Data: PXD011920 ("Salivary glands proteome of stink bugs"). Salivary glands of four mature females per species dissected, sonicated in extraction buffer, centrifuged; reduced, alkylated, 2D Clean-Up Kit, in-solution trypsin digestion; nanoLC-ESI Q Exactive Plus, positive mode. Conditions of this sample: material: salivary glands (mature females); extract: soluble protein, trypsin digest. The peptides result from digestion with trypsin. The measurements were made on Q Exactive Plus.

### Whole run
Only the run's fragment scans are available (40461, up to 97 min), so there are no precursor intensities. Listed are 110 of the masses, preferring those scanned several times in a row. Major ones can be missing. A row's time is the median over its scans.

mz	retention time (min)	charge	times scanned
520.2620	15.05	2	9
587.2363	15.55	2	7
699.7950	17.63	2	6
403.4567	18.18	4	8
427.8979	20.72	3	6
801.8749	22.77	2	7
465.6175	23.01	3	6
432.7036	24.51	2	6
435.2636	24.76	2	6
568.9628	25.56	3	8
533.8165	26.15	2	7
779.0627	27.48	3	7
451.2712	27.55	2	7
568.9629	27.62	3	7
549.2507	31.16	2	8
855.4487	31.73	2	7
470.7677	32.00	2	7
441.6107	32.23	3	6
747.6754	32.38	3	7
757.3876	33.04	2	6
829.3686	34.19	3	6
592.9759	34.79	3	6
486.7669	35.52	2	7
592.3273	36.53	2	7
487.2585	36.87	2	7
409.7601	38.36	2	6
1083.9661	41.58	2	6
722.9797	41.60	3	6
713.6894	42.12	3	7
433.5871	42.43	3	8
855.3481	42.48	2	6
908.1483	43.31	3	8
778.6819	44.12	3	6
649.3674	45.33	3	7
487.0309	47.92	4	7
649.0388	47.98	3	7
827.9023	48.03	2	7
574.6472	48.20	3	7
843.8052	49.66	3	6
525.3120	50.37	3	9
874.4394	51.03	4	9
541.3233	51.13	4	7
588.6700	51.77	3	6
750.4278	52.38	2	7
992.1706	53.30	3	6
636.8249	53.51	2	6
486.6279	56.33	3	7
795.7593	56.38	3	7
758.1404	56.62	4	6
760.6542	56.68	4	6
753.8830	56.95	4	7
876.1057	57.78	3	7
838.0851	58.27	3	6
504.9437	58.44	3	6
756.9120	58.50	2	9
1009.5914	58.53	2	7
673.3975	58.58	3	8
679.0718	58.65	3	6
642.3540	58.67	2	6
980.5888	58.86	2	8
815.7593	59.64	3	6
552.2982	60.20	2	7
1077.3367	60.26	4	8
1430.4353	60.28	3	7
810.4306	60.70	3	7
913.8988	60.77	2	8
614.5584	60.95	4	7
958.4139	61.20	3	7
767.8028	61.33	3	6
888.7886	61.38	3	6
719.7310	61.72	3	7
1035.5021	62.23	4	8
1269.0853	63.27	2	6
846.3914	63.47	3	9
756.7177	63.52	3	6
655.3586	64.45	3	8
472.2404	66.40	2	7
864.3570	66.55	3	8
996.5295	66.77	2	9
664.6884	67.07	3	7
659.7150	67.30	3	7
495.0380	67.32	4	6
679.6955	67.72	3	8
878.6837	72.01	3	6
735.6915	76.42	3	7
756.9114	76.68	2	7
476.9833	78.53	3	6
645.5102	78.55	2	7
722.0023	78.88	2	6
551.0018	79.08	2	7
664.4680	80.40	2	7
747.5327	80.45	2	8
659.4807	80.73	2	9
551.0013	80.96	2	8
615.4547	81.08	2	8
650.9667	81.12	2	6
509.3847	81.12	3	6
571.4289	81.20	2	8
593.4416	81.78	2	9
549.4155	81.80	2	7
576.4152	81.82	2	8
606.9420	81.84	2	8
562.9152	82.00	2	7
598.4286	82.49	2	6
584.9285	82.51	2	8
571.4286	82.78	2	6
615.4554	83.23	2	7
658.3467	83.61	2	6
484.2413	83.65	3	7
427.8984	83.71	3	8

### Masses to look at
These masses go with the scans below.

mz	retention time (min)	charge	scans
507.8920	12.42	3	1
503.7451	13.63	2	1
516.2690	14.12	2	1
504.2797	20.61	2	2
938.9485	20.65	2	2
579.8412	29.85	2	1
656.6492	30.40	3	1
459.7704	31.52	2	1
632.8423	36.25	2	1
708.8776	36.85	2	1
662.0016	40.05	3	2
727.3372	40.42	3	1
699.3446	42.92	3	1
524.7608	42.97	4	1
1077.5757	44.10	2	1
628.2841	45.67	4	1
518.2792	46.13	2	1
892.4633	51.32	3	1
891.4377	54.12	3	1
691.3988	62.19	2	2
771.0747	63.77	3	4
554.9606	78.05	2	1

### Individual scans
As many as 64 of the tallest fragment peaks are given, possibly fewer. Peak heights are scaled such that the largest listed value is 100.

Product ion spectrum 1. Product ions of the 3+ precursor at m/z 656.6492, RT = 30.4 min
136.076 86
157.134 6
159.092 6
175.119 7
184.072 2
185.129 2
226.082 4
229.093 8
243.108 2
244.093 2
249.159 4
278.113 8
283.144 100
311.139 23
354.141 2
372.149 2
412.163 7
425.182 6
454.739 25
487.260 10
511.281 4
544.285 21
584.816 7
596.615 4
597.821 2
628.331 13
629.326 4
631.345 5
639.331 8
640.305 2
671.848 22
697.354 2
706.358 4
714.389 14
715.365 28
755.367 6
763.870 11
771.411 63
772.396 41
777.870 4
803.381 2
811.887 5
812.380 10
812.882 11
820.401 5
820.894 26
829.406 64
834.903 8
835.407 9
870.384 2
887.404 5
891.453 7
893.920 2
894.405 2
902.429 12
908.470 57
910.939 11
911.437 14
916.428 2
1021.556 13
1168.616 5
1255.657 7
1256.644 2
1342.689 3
Identified fragments:
175.119 → y1
487.260 → y4
544.285 → y5
714.389 → y7
771.411 → y8
908.470 → y9
454.739 → y9²⁺
1021.556 → y10
511.281 → y10²⁺
1168.616 → y11
584.816 → y11²⁺
1255.657 → y12
628.331 → y12²⁺
1342.689 → y13
671.848 → y13²⁺
715.365 → y14²⁺
829.406 → y16²⁺
910.939 → y17²⁺
311.139 → b2
425.182 → b3
706.358 → y14-H2O²⁺
763.870 → y15-NH3²⁺
820.401 → y16-H2O²⁺
820.894 → y16-NH3²⁺
902.429 → y17-NH3²⁺
283.144 → a2
229.093 → int. NN
278.113 → int. YN
136.076 → imm(Y)
911.437 → y17²⁺ 13C
Suggested sequence: FYNNSSSFIHGGLGPTNR
Conf.: very high

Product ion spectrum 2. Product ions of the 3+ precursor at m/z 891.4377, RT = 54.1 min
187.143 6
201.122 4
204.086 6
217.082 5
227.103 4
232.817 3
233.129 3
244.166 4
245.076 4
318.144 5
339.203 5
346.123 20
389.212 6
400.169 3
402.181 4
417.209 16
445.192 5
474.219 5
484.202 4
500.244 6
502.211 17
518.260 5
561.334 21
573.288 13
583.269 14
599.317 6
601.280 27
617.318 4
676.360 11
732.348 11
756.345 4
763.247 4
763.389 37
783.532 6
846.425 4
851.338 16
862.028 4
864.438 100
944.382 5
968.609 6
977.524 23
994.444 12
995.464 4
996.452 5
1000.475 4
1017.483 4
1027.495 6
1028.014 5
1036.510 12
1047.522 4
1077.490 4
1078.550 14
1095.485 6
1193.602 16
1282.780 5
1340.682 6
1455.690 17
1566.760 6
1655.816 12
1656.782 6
Identified fragments: nothing assigned
Suggested sequence: none found

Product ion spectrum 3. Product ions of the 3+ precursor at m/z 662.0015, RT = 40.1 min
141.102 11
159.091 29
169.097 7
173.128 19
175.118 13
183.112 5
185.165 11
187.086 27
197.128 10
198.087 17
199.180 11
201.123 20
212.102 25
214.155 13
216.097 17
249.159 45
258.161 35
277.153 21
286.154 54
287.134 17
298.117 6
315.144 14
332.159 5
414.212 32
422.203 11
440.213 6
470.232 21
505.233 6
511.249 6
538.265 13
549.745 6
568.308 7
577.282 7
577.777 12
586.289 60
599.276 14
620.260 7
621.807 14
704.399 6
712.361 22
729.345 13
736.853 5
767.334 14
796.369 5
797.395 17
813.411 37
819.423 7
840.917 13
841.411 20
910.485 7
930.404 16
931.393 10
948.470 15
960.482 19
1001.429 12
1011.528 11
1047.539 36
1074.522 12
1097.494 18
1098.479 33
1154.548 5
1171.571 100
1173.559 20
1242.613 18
Identified fragments:
470.232 → y4
599.276 → y5
712.361 → y6
960.482 → y8
1074.522 → y9
586.289 → y10²⁺
1242.613 → y11
621.807 → y11²⁺
729.345 → y14²⁺
286.154 → b2
414.212 → b3
813.411 → b8
910.485 → b9
1171.571 → b11
796.369 → y7-NH3
577.282 → y10-H2O²⁺
577.777 → y10-NH3²⁺
840.917 → y16-H2O²⁺
841.411 → y16-NH3²⁺
1154.548 → b11-NH3
258.161 → a2
141.102 → int. AP-CO
169.097 → int. AP
198.087 → int. GSA-H2O
212.102 → int. PN
216.097 → int. GSA
287.134 → int. GSAA
315.144 → int. WQ
159.091 → imm(W)
Suggested sequence: VWQLGSAAPNFTLEGHEK
Conf.: very high

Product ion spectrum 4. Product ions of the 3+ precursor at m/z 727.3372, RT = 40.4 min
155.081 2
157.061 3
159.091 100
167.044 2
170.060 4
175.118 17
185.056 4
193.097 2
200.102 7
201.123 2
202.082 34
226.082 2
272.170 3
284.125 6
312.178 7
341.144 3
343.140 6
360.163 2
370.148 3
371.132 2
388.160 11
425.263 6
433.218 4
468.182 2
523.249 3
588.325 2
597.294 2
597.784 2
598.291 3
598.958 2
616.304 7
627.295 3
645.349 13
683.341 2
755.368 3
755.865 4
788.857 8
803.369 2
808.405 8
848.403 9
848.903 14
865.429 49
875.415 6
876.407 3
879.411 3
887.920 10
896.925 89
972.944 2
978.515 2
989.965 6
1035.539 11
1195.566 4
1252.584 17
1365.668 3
Identified fragments:
175.118 → y1
312.178 → y2
425.263 → y3
588.325 → y4
645.349 → y5
808.405 → y6
865.429 → y7
433.218 → y7²⁺
978.515 → y8
1035.539 → y9
1195.566 → y10
598.291 → y10²⁺
1252.584 → y11
1365.668 → y12
683.341 → y12²⁺
755.368 → y14²⁺
848.403 → y16²⁺
896.925 → y17²⁺
989.965 → y18²⁺
202.082 → b2
388.160 → b3
887.920 → y17-H2O²⁺
185.056 → b2-NH3
370.148 → b3-H2O
371.132 → b3-NH3
468.182 → b4-NH3
360.163 → a3
155.081 → int. PG
201.123 → int. SL
284.125 → int. PGE
341.144 → int. PGEG
159.091 → imm(W)
755.865 → y14²⁺ 13C
848.903 → y16²⁺ 13C
Suggested sequence: SNWPGEGSLGC[Carbamidomethyl]GIGYGYLHR
Conf.: very high

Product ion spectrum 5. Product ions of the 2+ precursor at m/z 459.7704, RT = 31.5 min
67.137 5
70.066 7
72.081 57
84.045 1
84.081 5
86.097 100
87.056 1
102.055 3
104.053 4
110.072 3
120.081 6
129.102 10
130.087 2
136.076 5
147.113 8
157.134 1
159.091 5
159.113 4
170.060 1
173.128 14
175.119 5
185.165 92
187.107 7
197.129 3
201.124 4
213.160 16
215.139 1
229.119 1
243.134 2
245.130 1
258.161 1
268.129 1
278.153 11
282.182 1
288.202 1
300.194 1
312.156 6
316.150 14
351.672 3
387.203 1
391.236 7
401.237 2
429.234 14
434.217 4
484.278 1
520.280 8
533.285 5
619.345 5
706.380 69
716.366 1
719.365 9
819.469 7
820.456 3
Identified fragments:
147.113 → y1
278.153 → y2
391.236 → y3
520.280 → y4
619.345 → y5
706.380 → y6
819.469 → y7
213.160 → b2
300.194 → b3
129.102 → y1-H2O
130.087 → y1-NH3
282.182 → b3-H2O
185.165 → a2
159.113 → int. SV-CO
173.128 → int. IS-CO
187.107 → int. SV
201.124 → int. IS
215.139 → int. EL-CO
229.119 → int. VE
243.134 → int. EL
245.130 → int. LM
316.150 → int. SVE
429.234 → int. ISVE
72.081 → imm(V)
84.045 → imm(E-H2O)
84.081 → imm(K-NH3)
86.097 → imm(L/I)
102.055 → imm(E)
104.053 → imm(M)
Suggested sequence: VISVELMK
Conf.: very high

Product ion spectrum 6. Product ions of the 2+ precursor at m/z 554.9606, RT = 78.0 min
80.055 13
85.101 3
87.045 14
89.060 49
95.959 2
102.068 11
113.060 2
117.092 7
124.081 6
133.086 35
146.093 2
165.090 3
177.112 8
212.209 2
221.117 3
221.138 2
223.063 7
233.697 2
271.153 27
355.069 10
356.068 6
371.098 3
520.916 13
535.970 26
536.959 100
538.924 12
Identified fragments: nothing assigned
Suggested sequence: no reliable match

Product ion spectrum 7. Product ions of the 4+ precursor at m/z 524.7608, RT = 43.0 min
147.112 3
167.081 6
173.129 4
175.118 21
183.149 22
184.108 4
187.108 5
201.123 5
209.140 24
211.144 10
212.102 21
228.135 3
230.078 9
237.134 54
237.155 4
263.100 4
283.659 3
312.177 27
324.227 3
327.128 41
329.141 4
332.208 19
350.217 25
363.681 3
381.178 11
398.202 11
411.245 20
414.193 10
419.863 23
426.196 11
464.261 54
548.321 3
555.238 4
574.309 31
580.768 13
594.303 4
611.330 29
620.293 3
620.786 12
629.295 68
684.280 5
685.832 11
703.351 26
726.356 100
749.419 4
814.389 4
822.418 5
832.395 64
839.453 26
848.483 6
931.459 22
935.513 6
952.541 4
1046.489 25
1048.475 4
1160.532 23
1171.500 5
Identified fragments:
175.118 → y1
312.177 → y2
411.245 → y3
574.309 → y4
703.351 → y5
832.395 → y6
931.459 → y7
1046.489 → y8
1160.532 → y9
580.768 → y9²⁺
629.295 → y10²⁺
419.863 → y10³⁺
685.832 → y11²⁺
237.134 → b2
350.217 → b3
464.261 → b4
611.330 → b5
726.356 → b6
363.681 → b6²⁺
814.389 → y6-H2O
620.293 → y10-H2O²⁺
620.786 → y10-NH3²⁺
332.208 → b3-H2O
594.303 → b5-NH3
822.418 → b7-NH3
209.140 → a2
183.149 → int. LP-CO
184.108 → int. PN-CO
211.144 → int. LP
212.102 → int. PN
228.135 → int. IN
230.078 → int. ND
263.100 → int. FD
327.128 → int. PND
426.196 → int. PNDV
555.238 → int. PNDVE
684.280 → int. PNDVEE
Suggested sequence: HVINFDLPNDVEEYVHR
Conf.: very high

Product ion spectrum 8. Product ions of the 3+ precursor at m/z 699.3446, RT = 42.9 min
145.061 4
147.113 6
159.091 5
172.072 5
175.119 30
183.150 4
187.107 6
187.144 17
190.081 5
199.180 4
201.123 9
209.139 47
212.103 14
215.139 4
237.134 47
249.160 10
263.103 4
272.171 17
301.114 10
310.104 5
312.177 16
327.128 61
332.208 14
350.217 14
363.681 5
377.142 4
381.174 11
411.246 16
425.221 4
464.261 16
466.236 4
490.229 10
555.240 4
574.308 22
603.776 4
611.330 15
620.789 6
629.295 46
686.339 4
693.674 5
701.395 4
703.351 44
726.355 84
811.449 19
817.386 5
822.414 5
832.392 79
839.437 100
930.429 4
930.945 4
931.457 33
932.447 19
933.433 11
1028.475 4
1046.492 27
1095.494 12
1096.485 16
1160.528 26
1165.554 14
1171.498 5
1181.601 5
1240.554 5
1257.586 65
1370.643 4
The same neutral mass as scan 7, in a different charge state and at about the same time. Recurring here: scan 7's y3, y4, y5, y6, y7, y8, y9 and y10²⁺.
Identified fragments:
175.119 → y1
312.177 → y2
411.246 → y3
574.308 → y4
703.351 → y5
832.392 → y6
931.457 → y7
466.236 → y7²⁺
1046.492 → y8
1160.528 → y9
1257.586 → y10
629.295 → y10²⁺
237.134 → b2
350.217 → b3
464.261 → b4
611.330 → b5
726.355 → b6
363.681 → b6²⁺
839.437 → b7
1165.554 → b10
1028.475 → y8-H2O
1240.554 → y10-NH3
620.789 → y10-NH3²⁺
332.208 → b3-H2O
822.414 → b7-NH3
209.139 → a2
811.449 → a7
693.674 → precursor-NH3³⁺
212.103 → int. PN
263.103 → int. FD
327.128 → int. PND
377.142 → int. NFD
490.229 → int. INFD
555.240 → int. PNDVE
Suggested sequence: HVINFDLPNDVEEYVHR
Conf.: very high

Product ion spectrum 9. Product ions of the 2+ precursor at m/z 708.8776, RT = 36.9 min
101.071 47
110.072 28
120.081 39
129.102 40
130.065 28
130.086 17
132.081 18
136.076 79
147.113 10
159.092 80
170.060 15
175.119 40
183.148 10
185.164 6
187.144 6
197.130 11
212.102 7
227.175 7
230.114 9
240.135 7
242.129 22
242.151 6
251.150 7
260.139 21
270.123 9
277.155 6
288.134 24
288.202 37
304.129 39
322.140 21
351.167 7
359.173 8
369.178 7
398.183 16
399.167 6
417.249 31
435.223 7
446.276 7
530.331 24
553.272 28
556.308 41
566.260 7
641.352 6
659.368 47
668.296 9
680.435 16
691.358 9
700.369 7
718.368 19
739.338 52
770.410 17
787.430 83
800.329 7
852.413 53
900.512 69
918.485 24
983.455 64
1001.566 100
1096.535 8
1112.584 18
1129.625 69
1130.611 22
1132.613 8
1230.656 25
Identified fragments:
175.119 → y1
288.202 → y2
417.249 → y3
530.331 → y4
659.368 → y5
787.430 → y6
900.512 → y7
1001.566 → y8
1129.625 → y9
1230.656 → y10
288.134 → b2
641.352 → y5-H2O
770.410 → y6-NH3
1112.584 → y9-NH3
556.308 → y9-H2O²⁺
270.123 → b2-H2O
398.183 → b3-H2O
399.167 → b3-NH3
260.139 → a2
700.369 → precursor-NH3²⁺
212.102 → int. TQ-H2O
230.114 → int. TQ
242.151 → int. LQ
101.071 → imm(Q)
159.092 → imm(W)
Suggested sequence: WTQTLQELEIR
Conf.: very high

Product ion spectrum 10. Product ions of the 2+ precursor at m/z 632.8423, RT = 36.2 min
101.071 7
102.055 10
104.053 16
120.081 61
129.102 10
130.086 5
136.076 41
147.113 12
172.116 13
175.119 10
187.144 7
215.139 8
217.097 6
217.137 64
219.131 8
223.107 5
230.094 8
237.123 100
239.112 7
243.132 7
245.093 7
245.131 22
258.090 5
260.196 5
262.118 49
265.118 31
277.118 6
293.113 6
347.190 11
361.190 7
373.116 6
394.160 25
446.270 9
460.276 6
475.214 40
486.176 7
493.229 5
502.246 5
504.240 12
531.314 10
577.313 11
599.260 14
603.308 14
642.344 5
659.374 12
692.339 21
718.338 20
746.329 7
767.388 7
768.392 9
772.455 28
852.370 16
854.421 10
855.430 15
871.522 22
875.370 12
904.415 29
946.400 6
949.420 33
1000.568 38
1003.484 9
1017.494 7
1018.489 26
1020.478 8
Identified fragments:
147.113 → y1
347.190 → y3
460.276 → y4
531.314 → y5
659.374 → y6
772.455 → y7
871.522 → y8
1000.568 → y9
265.118 → b2
394.160 → b3
493.229 → b4
129.102 → y1-H2O
130.086 → y1-NH3
642.344 → y6-NH3
475.214 → b4-H2O
237.123 → a2
101.071 → imm(Q)
102.055 → imm(E)
136.076 → imm(Y)
Suggested sequence: TYEVIQALAEK
Conf.: very high

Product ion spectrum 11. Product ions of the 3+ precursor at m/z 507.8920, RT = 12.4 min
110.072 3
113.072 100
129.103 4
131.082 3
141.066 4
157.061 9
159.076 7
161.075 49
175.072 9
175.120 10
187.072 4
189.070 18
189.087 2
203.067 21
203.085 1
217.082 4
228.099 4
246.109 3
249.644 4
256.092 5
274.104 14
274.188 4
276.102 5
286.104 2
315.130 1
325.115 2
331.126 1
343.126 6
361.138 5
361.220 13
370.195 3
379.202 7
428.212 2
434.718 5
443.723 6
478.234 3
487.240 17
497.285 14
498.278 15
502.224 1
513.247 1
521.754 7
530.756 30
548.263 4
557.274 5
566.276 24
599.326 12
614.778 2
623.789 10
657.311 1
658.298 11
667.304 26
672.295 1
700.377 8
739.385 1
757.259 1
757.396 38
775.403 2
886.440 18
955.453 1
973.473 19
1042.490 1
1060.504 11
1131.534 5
Identified fragments:
175.120 → y1
274.188 → y2
361.220 → y3
498.278 → y4
249.644 → y4²⁺
599.326 → y5
700.377 → y6
757.396 → y7
379.202 → y7²⁺
886.440 → y8
443.723 → y8²⁺
973.473 → y9
487.240 → y9²⁺
1060.504 → y10
530.756 → y10²⁺
1131.534 → y11
566.276 → y11²⁺
623.789 → y12²⁺
667.304 → y13²⁺
189.070 → b2
276.102 → b3
739.385 → y7-H2O
370.195 → y7-H2O²⁺
434.718 → y8-H2O²⁺
955.453 → y9-H2O
478.234 → y9-H2O²⁺
1042.490 → y10-H2O
521.754 → y10-H2O²⁺
557.274 → y11-H2O²⁺
614.778 → y12-H2O²⁺
658.298 → y13-H2O²⁺
161.075 → a2
131.082 → int. AS-CO
141.066 → int. AS-H2O
157.061 → int. SS-H2O
159.076 → int. AS
175.072 → int. SS
187.072 → int. DA
189.087 → int. SE-CO
203.067 → int. SD
217.082 → int. SE
228.099 → int. ASS-H2O
246.109 → int. ASS
256.092 → int. SDA-H2O
274.104 → int. SDA
361.138 → int. SDAS
110.072 → imm(H)
Suggested sequence: GMSDASSEGTTHSVR
Conf.: very high

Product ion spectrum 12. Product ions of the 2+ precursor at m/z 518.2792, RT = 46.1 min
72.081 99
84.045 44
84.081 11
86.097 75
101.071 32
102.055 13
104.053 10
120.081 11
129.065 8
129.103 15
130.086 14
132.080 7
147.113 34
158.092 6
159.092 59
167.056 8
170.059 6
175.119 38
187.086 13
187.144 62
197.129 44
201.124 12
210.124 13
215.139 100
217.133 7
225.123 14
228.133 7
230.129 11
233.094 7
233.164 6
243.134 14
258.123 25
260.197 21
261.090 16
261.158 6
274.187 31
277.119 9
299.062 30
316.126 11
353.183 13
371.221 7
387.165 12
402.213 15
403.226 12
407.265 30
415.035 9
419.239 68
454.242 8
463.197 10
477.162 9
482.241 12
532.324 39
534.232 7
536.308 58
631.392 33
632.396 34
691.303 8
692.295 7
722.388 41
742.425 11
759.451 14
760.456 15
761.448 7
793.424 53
Identified fragments:
147.113 → y1
260.197 → y2
407.265 → y3
536.308 → y4
722.388 → y5
793.424 → y6
243.134 → b2
129.103 → y1-H2O
130.086 → y1-NH3
353.183 → y5-NH3²⁺
225.123 → b2-H2O
482.241 → b4-H2O
102.055 → a1
215.139 → a2
387.165 → int. AWE
463.197 → int. WEF
534.232 → int. AWEF
84.045 → imm(E-H2O)
84.081 → imm(K-NH3)
86.097 → imm(L/I)
120.081 → imm(F)
159.092 → imm(W)
Suggested sequence: ELAWEFLK
Conf.: very high

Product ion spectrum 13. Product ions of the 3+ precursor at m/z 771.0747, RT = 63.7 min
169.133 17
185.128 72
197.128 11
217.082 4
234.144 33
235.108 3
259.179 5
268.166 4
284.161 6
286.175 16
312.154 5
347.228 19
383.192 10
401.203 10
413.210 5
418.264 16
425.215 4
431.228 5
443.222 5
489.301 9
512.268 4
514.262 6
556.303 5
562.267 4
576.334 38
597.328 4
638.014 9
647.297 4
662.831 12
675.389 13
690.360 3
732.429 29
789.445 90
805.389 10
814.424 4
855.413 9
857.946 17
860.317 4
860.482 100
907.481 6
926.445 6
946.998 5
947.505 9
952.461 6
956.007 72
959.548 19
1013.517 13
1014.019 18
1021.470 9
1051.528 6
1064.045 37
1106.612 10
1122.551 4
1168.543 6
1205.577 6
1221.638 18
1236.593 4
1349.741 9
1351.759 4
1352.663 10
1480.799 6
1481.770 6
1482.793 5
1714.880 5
Identified fragments:
234.144 → y2
347.228 → y3
418.264 → y4
489.301 → y5
576.334 → y6
732.429 → y8
789.445 → y9
860.482 → y10
959.548 → y11
1106.612 → y12
1221.638 → y13
1349.741 → y14
1480.799 → y15
814.424 → y16²⁺
1714.880 → y17
857.946 → y17²⁺
907.481 → y18²⁺
956.007 → y19²⁺
1013.517 → y20²⁺
1064.045 → y21²⁺
185.128 → b2
286.175 → b3
401.203 → b4
597.328 → b6
1205.577 → b11
1352.663 → b12
946.998 → y19-H2O²⁺
947.505 → y19-NH3²⁺
268.166 → b3-H2O
383.192 → b4-H2O
169.133 → int. PV-CO
197.128 → int. PV
217.082 → int. TD
235.108 → int. SF
284.161 → int. PVS
312.154 → int. DPV
431.228 → int. PVSF
562.267 → int. PVSFM
690.360 → int. PVSFMK
1014.019 → y20²⁺ 13C
Suggested sequence: AITDPVSFMKDFVAGGVSAAISK
Conf.: very high

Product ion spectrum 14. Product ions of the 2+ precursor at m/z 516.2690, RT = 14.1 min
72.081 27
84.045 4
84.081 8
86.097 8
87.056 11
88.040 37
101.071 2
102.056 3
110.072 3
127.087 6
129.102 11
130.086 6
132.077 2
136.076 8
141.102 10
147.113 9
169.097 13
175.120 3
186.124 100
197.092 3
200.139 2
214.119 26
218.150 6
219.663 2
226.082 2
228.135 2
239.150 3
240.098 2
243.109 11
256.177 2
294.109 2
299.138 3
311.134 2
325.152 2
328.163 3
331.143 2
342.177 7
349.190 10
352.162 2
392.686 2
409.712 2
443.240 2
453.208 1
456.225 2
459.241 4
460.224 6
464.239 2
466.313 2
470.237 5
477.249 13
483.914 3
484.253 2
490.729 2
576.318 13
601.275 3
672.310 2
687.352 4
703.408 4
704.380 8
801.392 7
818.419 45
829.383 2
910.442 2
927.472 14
Identified fragments:
147.113 → y1
218.150 → y2
349.190 → y3
477.249 → y4
576.318 → y5
704.380 → y6
818.419 → y7
409.712 → y7²⁺
214.119 → b2
328.163 → b3
456.225 → b4
129.102 → y1-H2O
130.086 → y1-NH3
200.139 → y2-H2O
459.241 → y4-H2O
460.224 → y4-NH3
687.352 → y6-NH3
801.392 → y7-NH3
197.092 → b2-NH3
311.134 → b3-NH3
87.056 → a1
186.124 → a2
228.135 → int. QV
243.109 → int. NQ
331.143 → int. QMA
342.177 → int. VNQ
470.237 → int. NQVQ
72.081 → imm(V)
84.045 → imm(Q-NH3)
84.081 → imm(K-NH3)
101.071 → imm(Q)
Suggested sequence: NVNQVQMAK
Conf.: very high

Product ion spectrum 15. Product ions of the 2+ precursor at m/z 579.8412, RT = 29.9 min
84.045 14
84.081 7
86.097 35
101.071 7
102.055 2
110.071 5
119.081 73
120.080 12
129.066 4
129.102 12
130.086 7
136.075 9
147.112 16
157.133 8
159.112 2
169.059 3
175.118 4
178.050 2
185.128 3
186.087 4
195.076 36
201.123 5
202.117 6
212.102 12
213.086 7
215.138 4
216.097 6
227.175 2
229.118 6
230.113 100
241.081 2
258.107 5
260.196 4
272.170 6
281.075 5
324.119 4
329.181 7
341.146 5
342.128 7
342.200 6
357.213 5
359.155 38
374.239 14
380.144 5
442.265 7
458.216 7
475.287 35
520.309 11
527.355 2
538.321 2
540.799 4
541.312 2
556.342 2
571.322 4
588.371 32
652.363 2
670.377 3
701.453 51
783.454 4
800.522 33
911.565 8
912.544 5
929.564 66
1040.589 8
Identified fragments:
147.112 → y1
260.196 → y2
374.239 → y3
475.287 → y4
588.371 → y5
701.453 → y6
800.522 → y7
929.564 → y8
230.113 → b2
359.155 → b3
129.102 → y1-H2O
130.086 → y1-NH3
357.213 → y3-NH3
912.544 → y8-NH3
1040.589 → y9-NH3
520.309 → y9-H2O²⁺
212.102 → b2-H2O
213.086 → b2-NH3
341.146 → b3-H2O
342.128 → b3-NH3
202.117 → a2
571.322 → precursor-NH3²⁺
201.123 → int. EV-CO
215.138 → int. LT
216.097 → int. TN
227.175 → int. LL
229.118 → int. EV
258.107 → int. QE
329.181 → int. LTN
342.200 → int. EVL
442.265 → int. LLTN
84.045 → imm(E-H2O)
84.081 → imm(K-NH3)
86.097 → imm(L/I)
101.071 → imm(Q)
102.055 → imm(E)
Suggested sequence: TQEVLLTNIK
Conf.: very high

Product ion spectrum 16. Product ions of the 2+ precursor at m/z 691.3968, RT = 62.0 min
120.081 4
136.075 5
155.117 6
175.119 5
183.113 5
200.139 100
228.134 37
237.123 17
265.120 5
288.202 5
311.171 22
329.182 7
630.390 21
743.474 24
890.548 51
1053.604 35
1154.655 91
Identified fragments:
175.119 → y1
288.202 → y2
630.390 → y5
743.474 → y6
890.548 → y7
1053.604 → y8
1154.655 → y9
228.134 → b2
329.182 → b3
311.171 → b3-H2O
200.139 → a2
237.123 → int. TY-CO
265.120 → int. TY
120.081 → imm(F)
136.075 → imm(Y)
Suggested sequence: NITYFIQTLLR
Conf.: very high

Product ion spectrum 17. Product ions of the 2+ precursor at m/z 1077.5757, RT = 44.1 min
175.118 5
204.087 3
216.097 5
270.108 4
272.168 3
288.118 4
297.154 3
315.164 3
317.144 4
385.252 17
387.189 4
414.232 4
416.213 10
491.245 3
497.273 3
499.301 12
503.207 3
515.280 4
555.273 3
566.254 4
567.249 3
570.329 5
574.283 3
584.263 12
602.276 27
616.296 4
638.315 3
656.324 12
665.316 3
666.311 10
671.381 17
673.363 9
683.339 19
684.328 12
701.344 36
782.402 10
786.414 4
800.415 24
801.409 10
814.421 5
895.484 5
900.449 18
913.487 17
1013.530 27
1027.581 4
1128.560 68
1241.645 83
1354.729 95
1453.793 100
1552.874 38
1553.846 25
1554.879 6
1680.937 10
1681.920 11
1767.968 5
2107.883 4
Identified fragments:
175.118 → y1
385.252 → y3
499.301 → y4
570.329 → y5
671.381 → y6
786.414 → y7
900.449 → y8
1013.530 → y9
1128.560 → y10
1241.645 → y11
1354.729 → y12
1453.793 → y13
1552.874 → y14
1680.937 → y15
1767.968 → y16
387.189 → b4
602.276 → b6
701.344 → b7
800.415 → b8
913.487 → b9
584.263 → b6-H2O
683.339 → b7-H2O
684.328 → b7-NH3
782.402 → b8-H2O
895.484 → b9-H2O
574.283 → a6
216.097 → int. SQ
270.108 → int. GET-H2O
288.118 → int. GET
297.154 → int. SQV-H2O
315.164 → int. SQV
317.144 → int. TSQ
414.232 → int. SQVV
416.213 → int. TSQV
Suggested sequence: VGETSQVVIIDLNDTANPIR
Conf.: very high

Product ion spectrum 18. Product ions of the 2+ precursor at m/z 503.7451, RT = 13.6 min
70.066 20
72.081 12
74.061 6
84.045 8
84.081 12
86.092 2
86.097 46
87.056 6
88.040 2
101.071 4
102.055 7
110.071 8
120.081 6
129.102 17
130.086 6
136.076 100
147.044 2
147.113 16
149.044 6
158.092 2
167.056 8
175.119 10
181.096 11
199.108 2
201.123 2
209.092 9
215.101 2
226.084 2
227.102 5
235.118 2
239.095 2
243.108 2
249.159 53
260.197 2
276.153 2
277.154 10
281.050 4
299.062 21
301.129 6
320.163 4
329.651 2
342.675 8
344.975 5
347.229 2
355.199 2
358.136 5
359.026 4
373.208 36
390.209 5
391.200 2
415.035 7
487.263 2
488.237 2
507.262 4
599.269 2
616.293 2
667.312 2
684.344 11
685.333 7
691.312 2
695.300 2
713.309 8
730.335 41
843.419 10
Identified fragments:
147.113 → y1
276.153 → y2
373.208 → y3
488.237 → y4
616.293 → y5
730.335 → y6
843.419 → y7
277.154 → b2
391.200 → b3
129.102 → y1-H2O
130.086 → y1-NH3
355.199 → y3-H2O
599.269 → y5-NH3
713.309 → y6-NH3
249.159 → a2
199.108 → int. PE-CO
209.092 → int. PE-H2O
227.102 → int. PE
243.108 → int. NQ
358.136 → int. NQD
70.066 → imm(P)
84.045 → imm(E-H2O)
84.081 → imm(K-NH3)
86.097 → imm(L/I)
87.056 → imm(N)
88.040 → imm(D)
101.071 → imm(Q)
102.055 → imm(E)
136.076 → imm(Y)
Suggested sequence: YLNQDPEK
Conf.: very high

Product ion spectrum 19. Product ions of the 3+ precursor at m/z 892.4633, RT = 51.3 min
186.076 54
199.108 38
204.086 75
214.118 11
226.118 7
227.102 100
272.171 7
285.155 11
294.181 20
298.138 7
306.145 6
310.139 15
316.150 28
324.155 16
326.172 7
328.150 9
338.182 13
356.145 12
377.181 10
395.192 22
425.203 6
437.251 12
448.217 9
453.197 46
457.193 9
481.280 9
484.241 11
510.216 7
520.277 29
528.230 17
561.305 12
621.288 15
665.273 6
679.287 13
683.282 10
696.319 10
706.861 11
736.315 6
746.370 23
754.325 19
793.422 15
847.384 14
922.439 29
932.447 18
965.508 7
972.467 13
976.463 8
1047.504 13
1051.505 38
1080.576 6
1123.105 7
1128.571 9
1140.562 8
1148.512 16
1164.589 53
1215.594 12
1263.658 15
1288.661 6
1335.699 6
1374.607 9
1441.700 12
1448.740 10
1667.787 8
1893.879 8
Identified fragments:
338.182 → y2
437.251 → y3
793.422 → y6
1051.505 → y8
1164.589 → y9
1263.658 → y10
1448.740 → y12
214.118 → b3
377.181 → b4
448.217 → b5
561.305 → b6
932.447 → b9
1128.571 → b11
285.155 → int. VNA
306.145 → int. AAY
481.280 → int. PVVNA
Suggested sequence: AAAYALQDQPVVNAVIEENEIVYR
Conf.: very high

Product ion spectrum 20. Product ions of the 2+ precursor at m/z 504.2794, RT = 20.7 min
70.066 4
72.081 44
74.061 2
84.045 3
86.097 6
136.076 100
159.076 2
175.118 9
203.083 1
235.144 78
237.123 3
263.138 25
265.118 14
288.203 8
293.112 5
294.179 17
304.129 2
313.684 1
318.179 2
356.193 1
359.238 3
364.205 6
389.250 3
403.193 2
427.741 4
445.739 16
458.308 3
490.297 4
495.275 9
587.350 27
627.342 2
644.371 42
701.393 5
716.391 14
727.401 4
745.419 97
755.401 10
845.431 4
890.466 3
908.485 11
Identified fragments:
175.118 → y1
288.203 → y2
389.250 → y3
490.297 → y4
587.350 → y5
294.179 → y5²⁺
644.371 → y6
745.419 → y7
908.485 → y8
263.138 → b2
627.342 → y6-NH3
313.684 → y6-H2O²⁺
727.401 → y7-H2O
364.205 → y7-H2O²⁺
890.466 → y8-H2O
445.739 → y8-H2O²⁺
403.193 → b4-H2O
235.144 → a2
495.275 → precursor-H2O²⁺
159.076 → int. TG
237.123 → int. YT-CO
265.118 → int. YT
70.066 → imm(P)
72.081 → imm(V)
74.061 → imm(T)
86.097 → imm(L/I)
136.076 → imm(Y)
Suggested sequence: VYTGPTTLR
Conf.: very high

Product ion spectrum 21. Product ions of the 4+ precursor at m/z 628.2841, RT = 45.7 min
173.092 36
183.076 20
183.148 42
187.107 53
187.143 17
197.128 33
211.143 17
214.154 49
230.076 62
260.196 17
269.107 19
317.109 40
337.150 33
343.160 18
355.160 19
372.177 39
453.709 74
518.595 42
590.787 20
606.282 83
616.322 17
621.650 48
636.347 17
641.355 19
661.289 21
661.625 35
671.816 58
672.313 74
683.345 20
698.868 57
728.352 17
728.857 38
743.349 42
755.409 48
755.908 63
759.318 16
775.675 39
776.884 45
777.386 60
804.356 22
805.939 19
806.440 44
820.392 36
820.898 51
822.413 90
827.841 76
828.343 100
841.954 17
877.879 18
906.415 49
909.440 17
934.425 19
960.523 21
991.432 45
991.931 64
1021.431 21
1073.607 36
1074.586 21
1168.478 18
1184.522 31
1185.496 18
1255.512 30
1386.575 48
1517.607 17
Identified fragments: nothing assigned
Suggested sequence: no reliable match

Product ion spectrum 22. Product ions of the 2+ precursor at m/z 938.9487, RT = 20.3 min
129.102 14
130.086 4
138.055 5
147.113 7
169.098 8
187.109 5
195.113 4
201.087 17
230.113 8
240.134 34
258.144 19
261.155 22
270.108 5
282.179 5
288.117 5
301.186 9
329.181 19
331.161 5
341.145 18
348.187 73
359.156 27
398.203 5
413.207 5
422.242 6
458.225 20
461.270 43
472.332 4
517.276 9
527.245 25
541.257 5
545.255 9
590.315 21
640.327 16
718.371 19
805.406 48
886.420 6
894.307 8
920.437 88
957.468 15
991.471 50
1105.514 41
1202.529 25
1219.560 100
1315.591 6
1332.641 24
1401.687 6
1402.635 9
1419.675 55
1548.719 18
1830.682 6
Identified fragments: nothing assigned
Suggested sequence: no confident match

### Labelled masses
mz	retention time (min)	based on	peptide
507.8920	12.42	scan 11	GMSDASSEGTTHSVR
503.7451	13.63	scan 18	YLNQDPEK
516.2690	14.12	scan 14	NVNQVQMAK
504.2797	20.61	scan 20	VYTGPTTLR
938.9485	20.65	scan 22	unassigned
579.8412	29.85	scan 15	TQEVLLTNIK
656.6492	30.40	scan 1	FYNNSSSFIHGGLGPTNR
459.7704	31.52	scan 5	VISVELMK
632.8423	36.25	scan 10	TYEVIQALAEK
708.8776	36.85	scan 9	WTQTLQELEIR
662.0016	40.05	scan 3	VWQLGSAAPNFTLEGHEK
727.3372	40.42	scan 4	SNWPGEGSLGC[Carbamidomethyl]GIGYGYLHR
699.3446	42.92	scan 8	HVINFDLPNDVEEYVHR
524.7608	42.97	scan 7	HVINFDLPNDVEEYVHR
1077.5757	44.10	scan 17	VGETSQVVIIDLNDTANPIR
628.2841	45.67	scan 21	unassigned
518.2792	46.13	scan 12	ELAWEFLK
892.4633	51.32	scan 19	AAAYALQDQPVVNAVIEENEIVYR
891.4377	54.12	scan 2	unassigned
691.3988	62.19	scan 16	NITYFIQTLLR
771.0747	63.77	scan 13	AITDPVSFMKDFVAGGVSAAISK
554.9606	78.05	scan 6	unassigned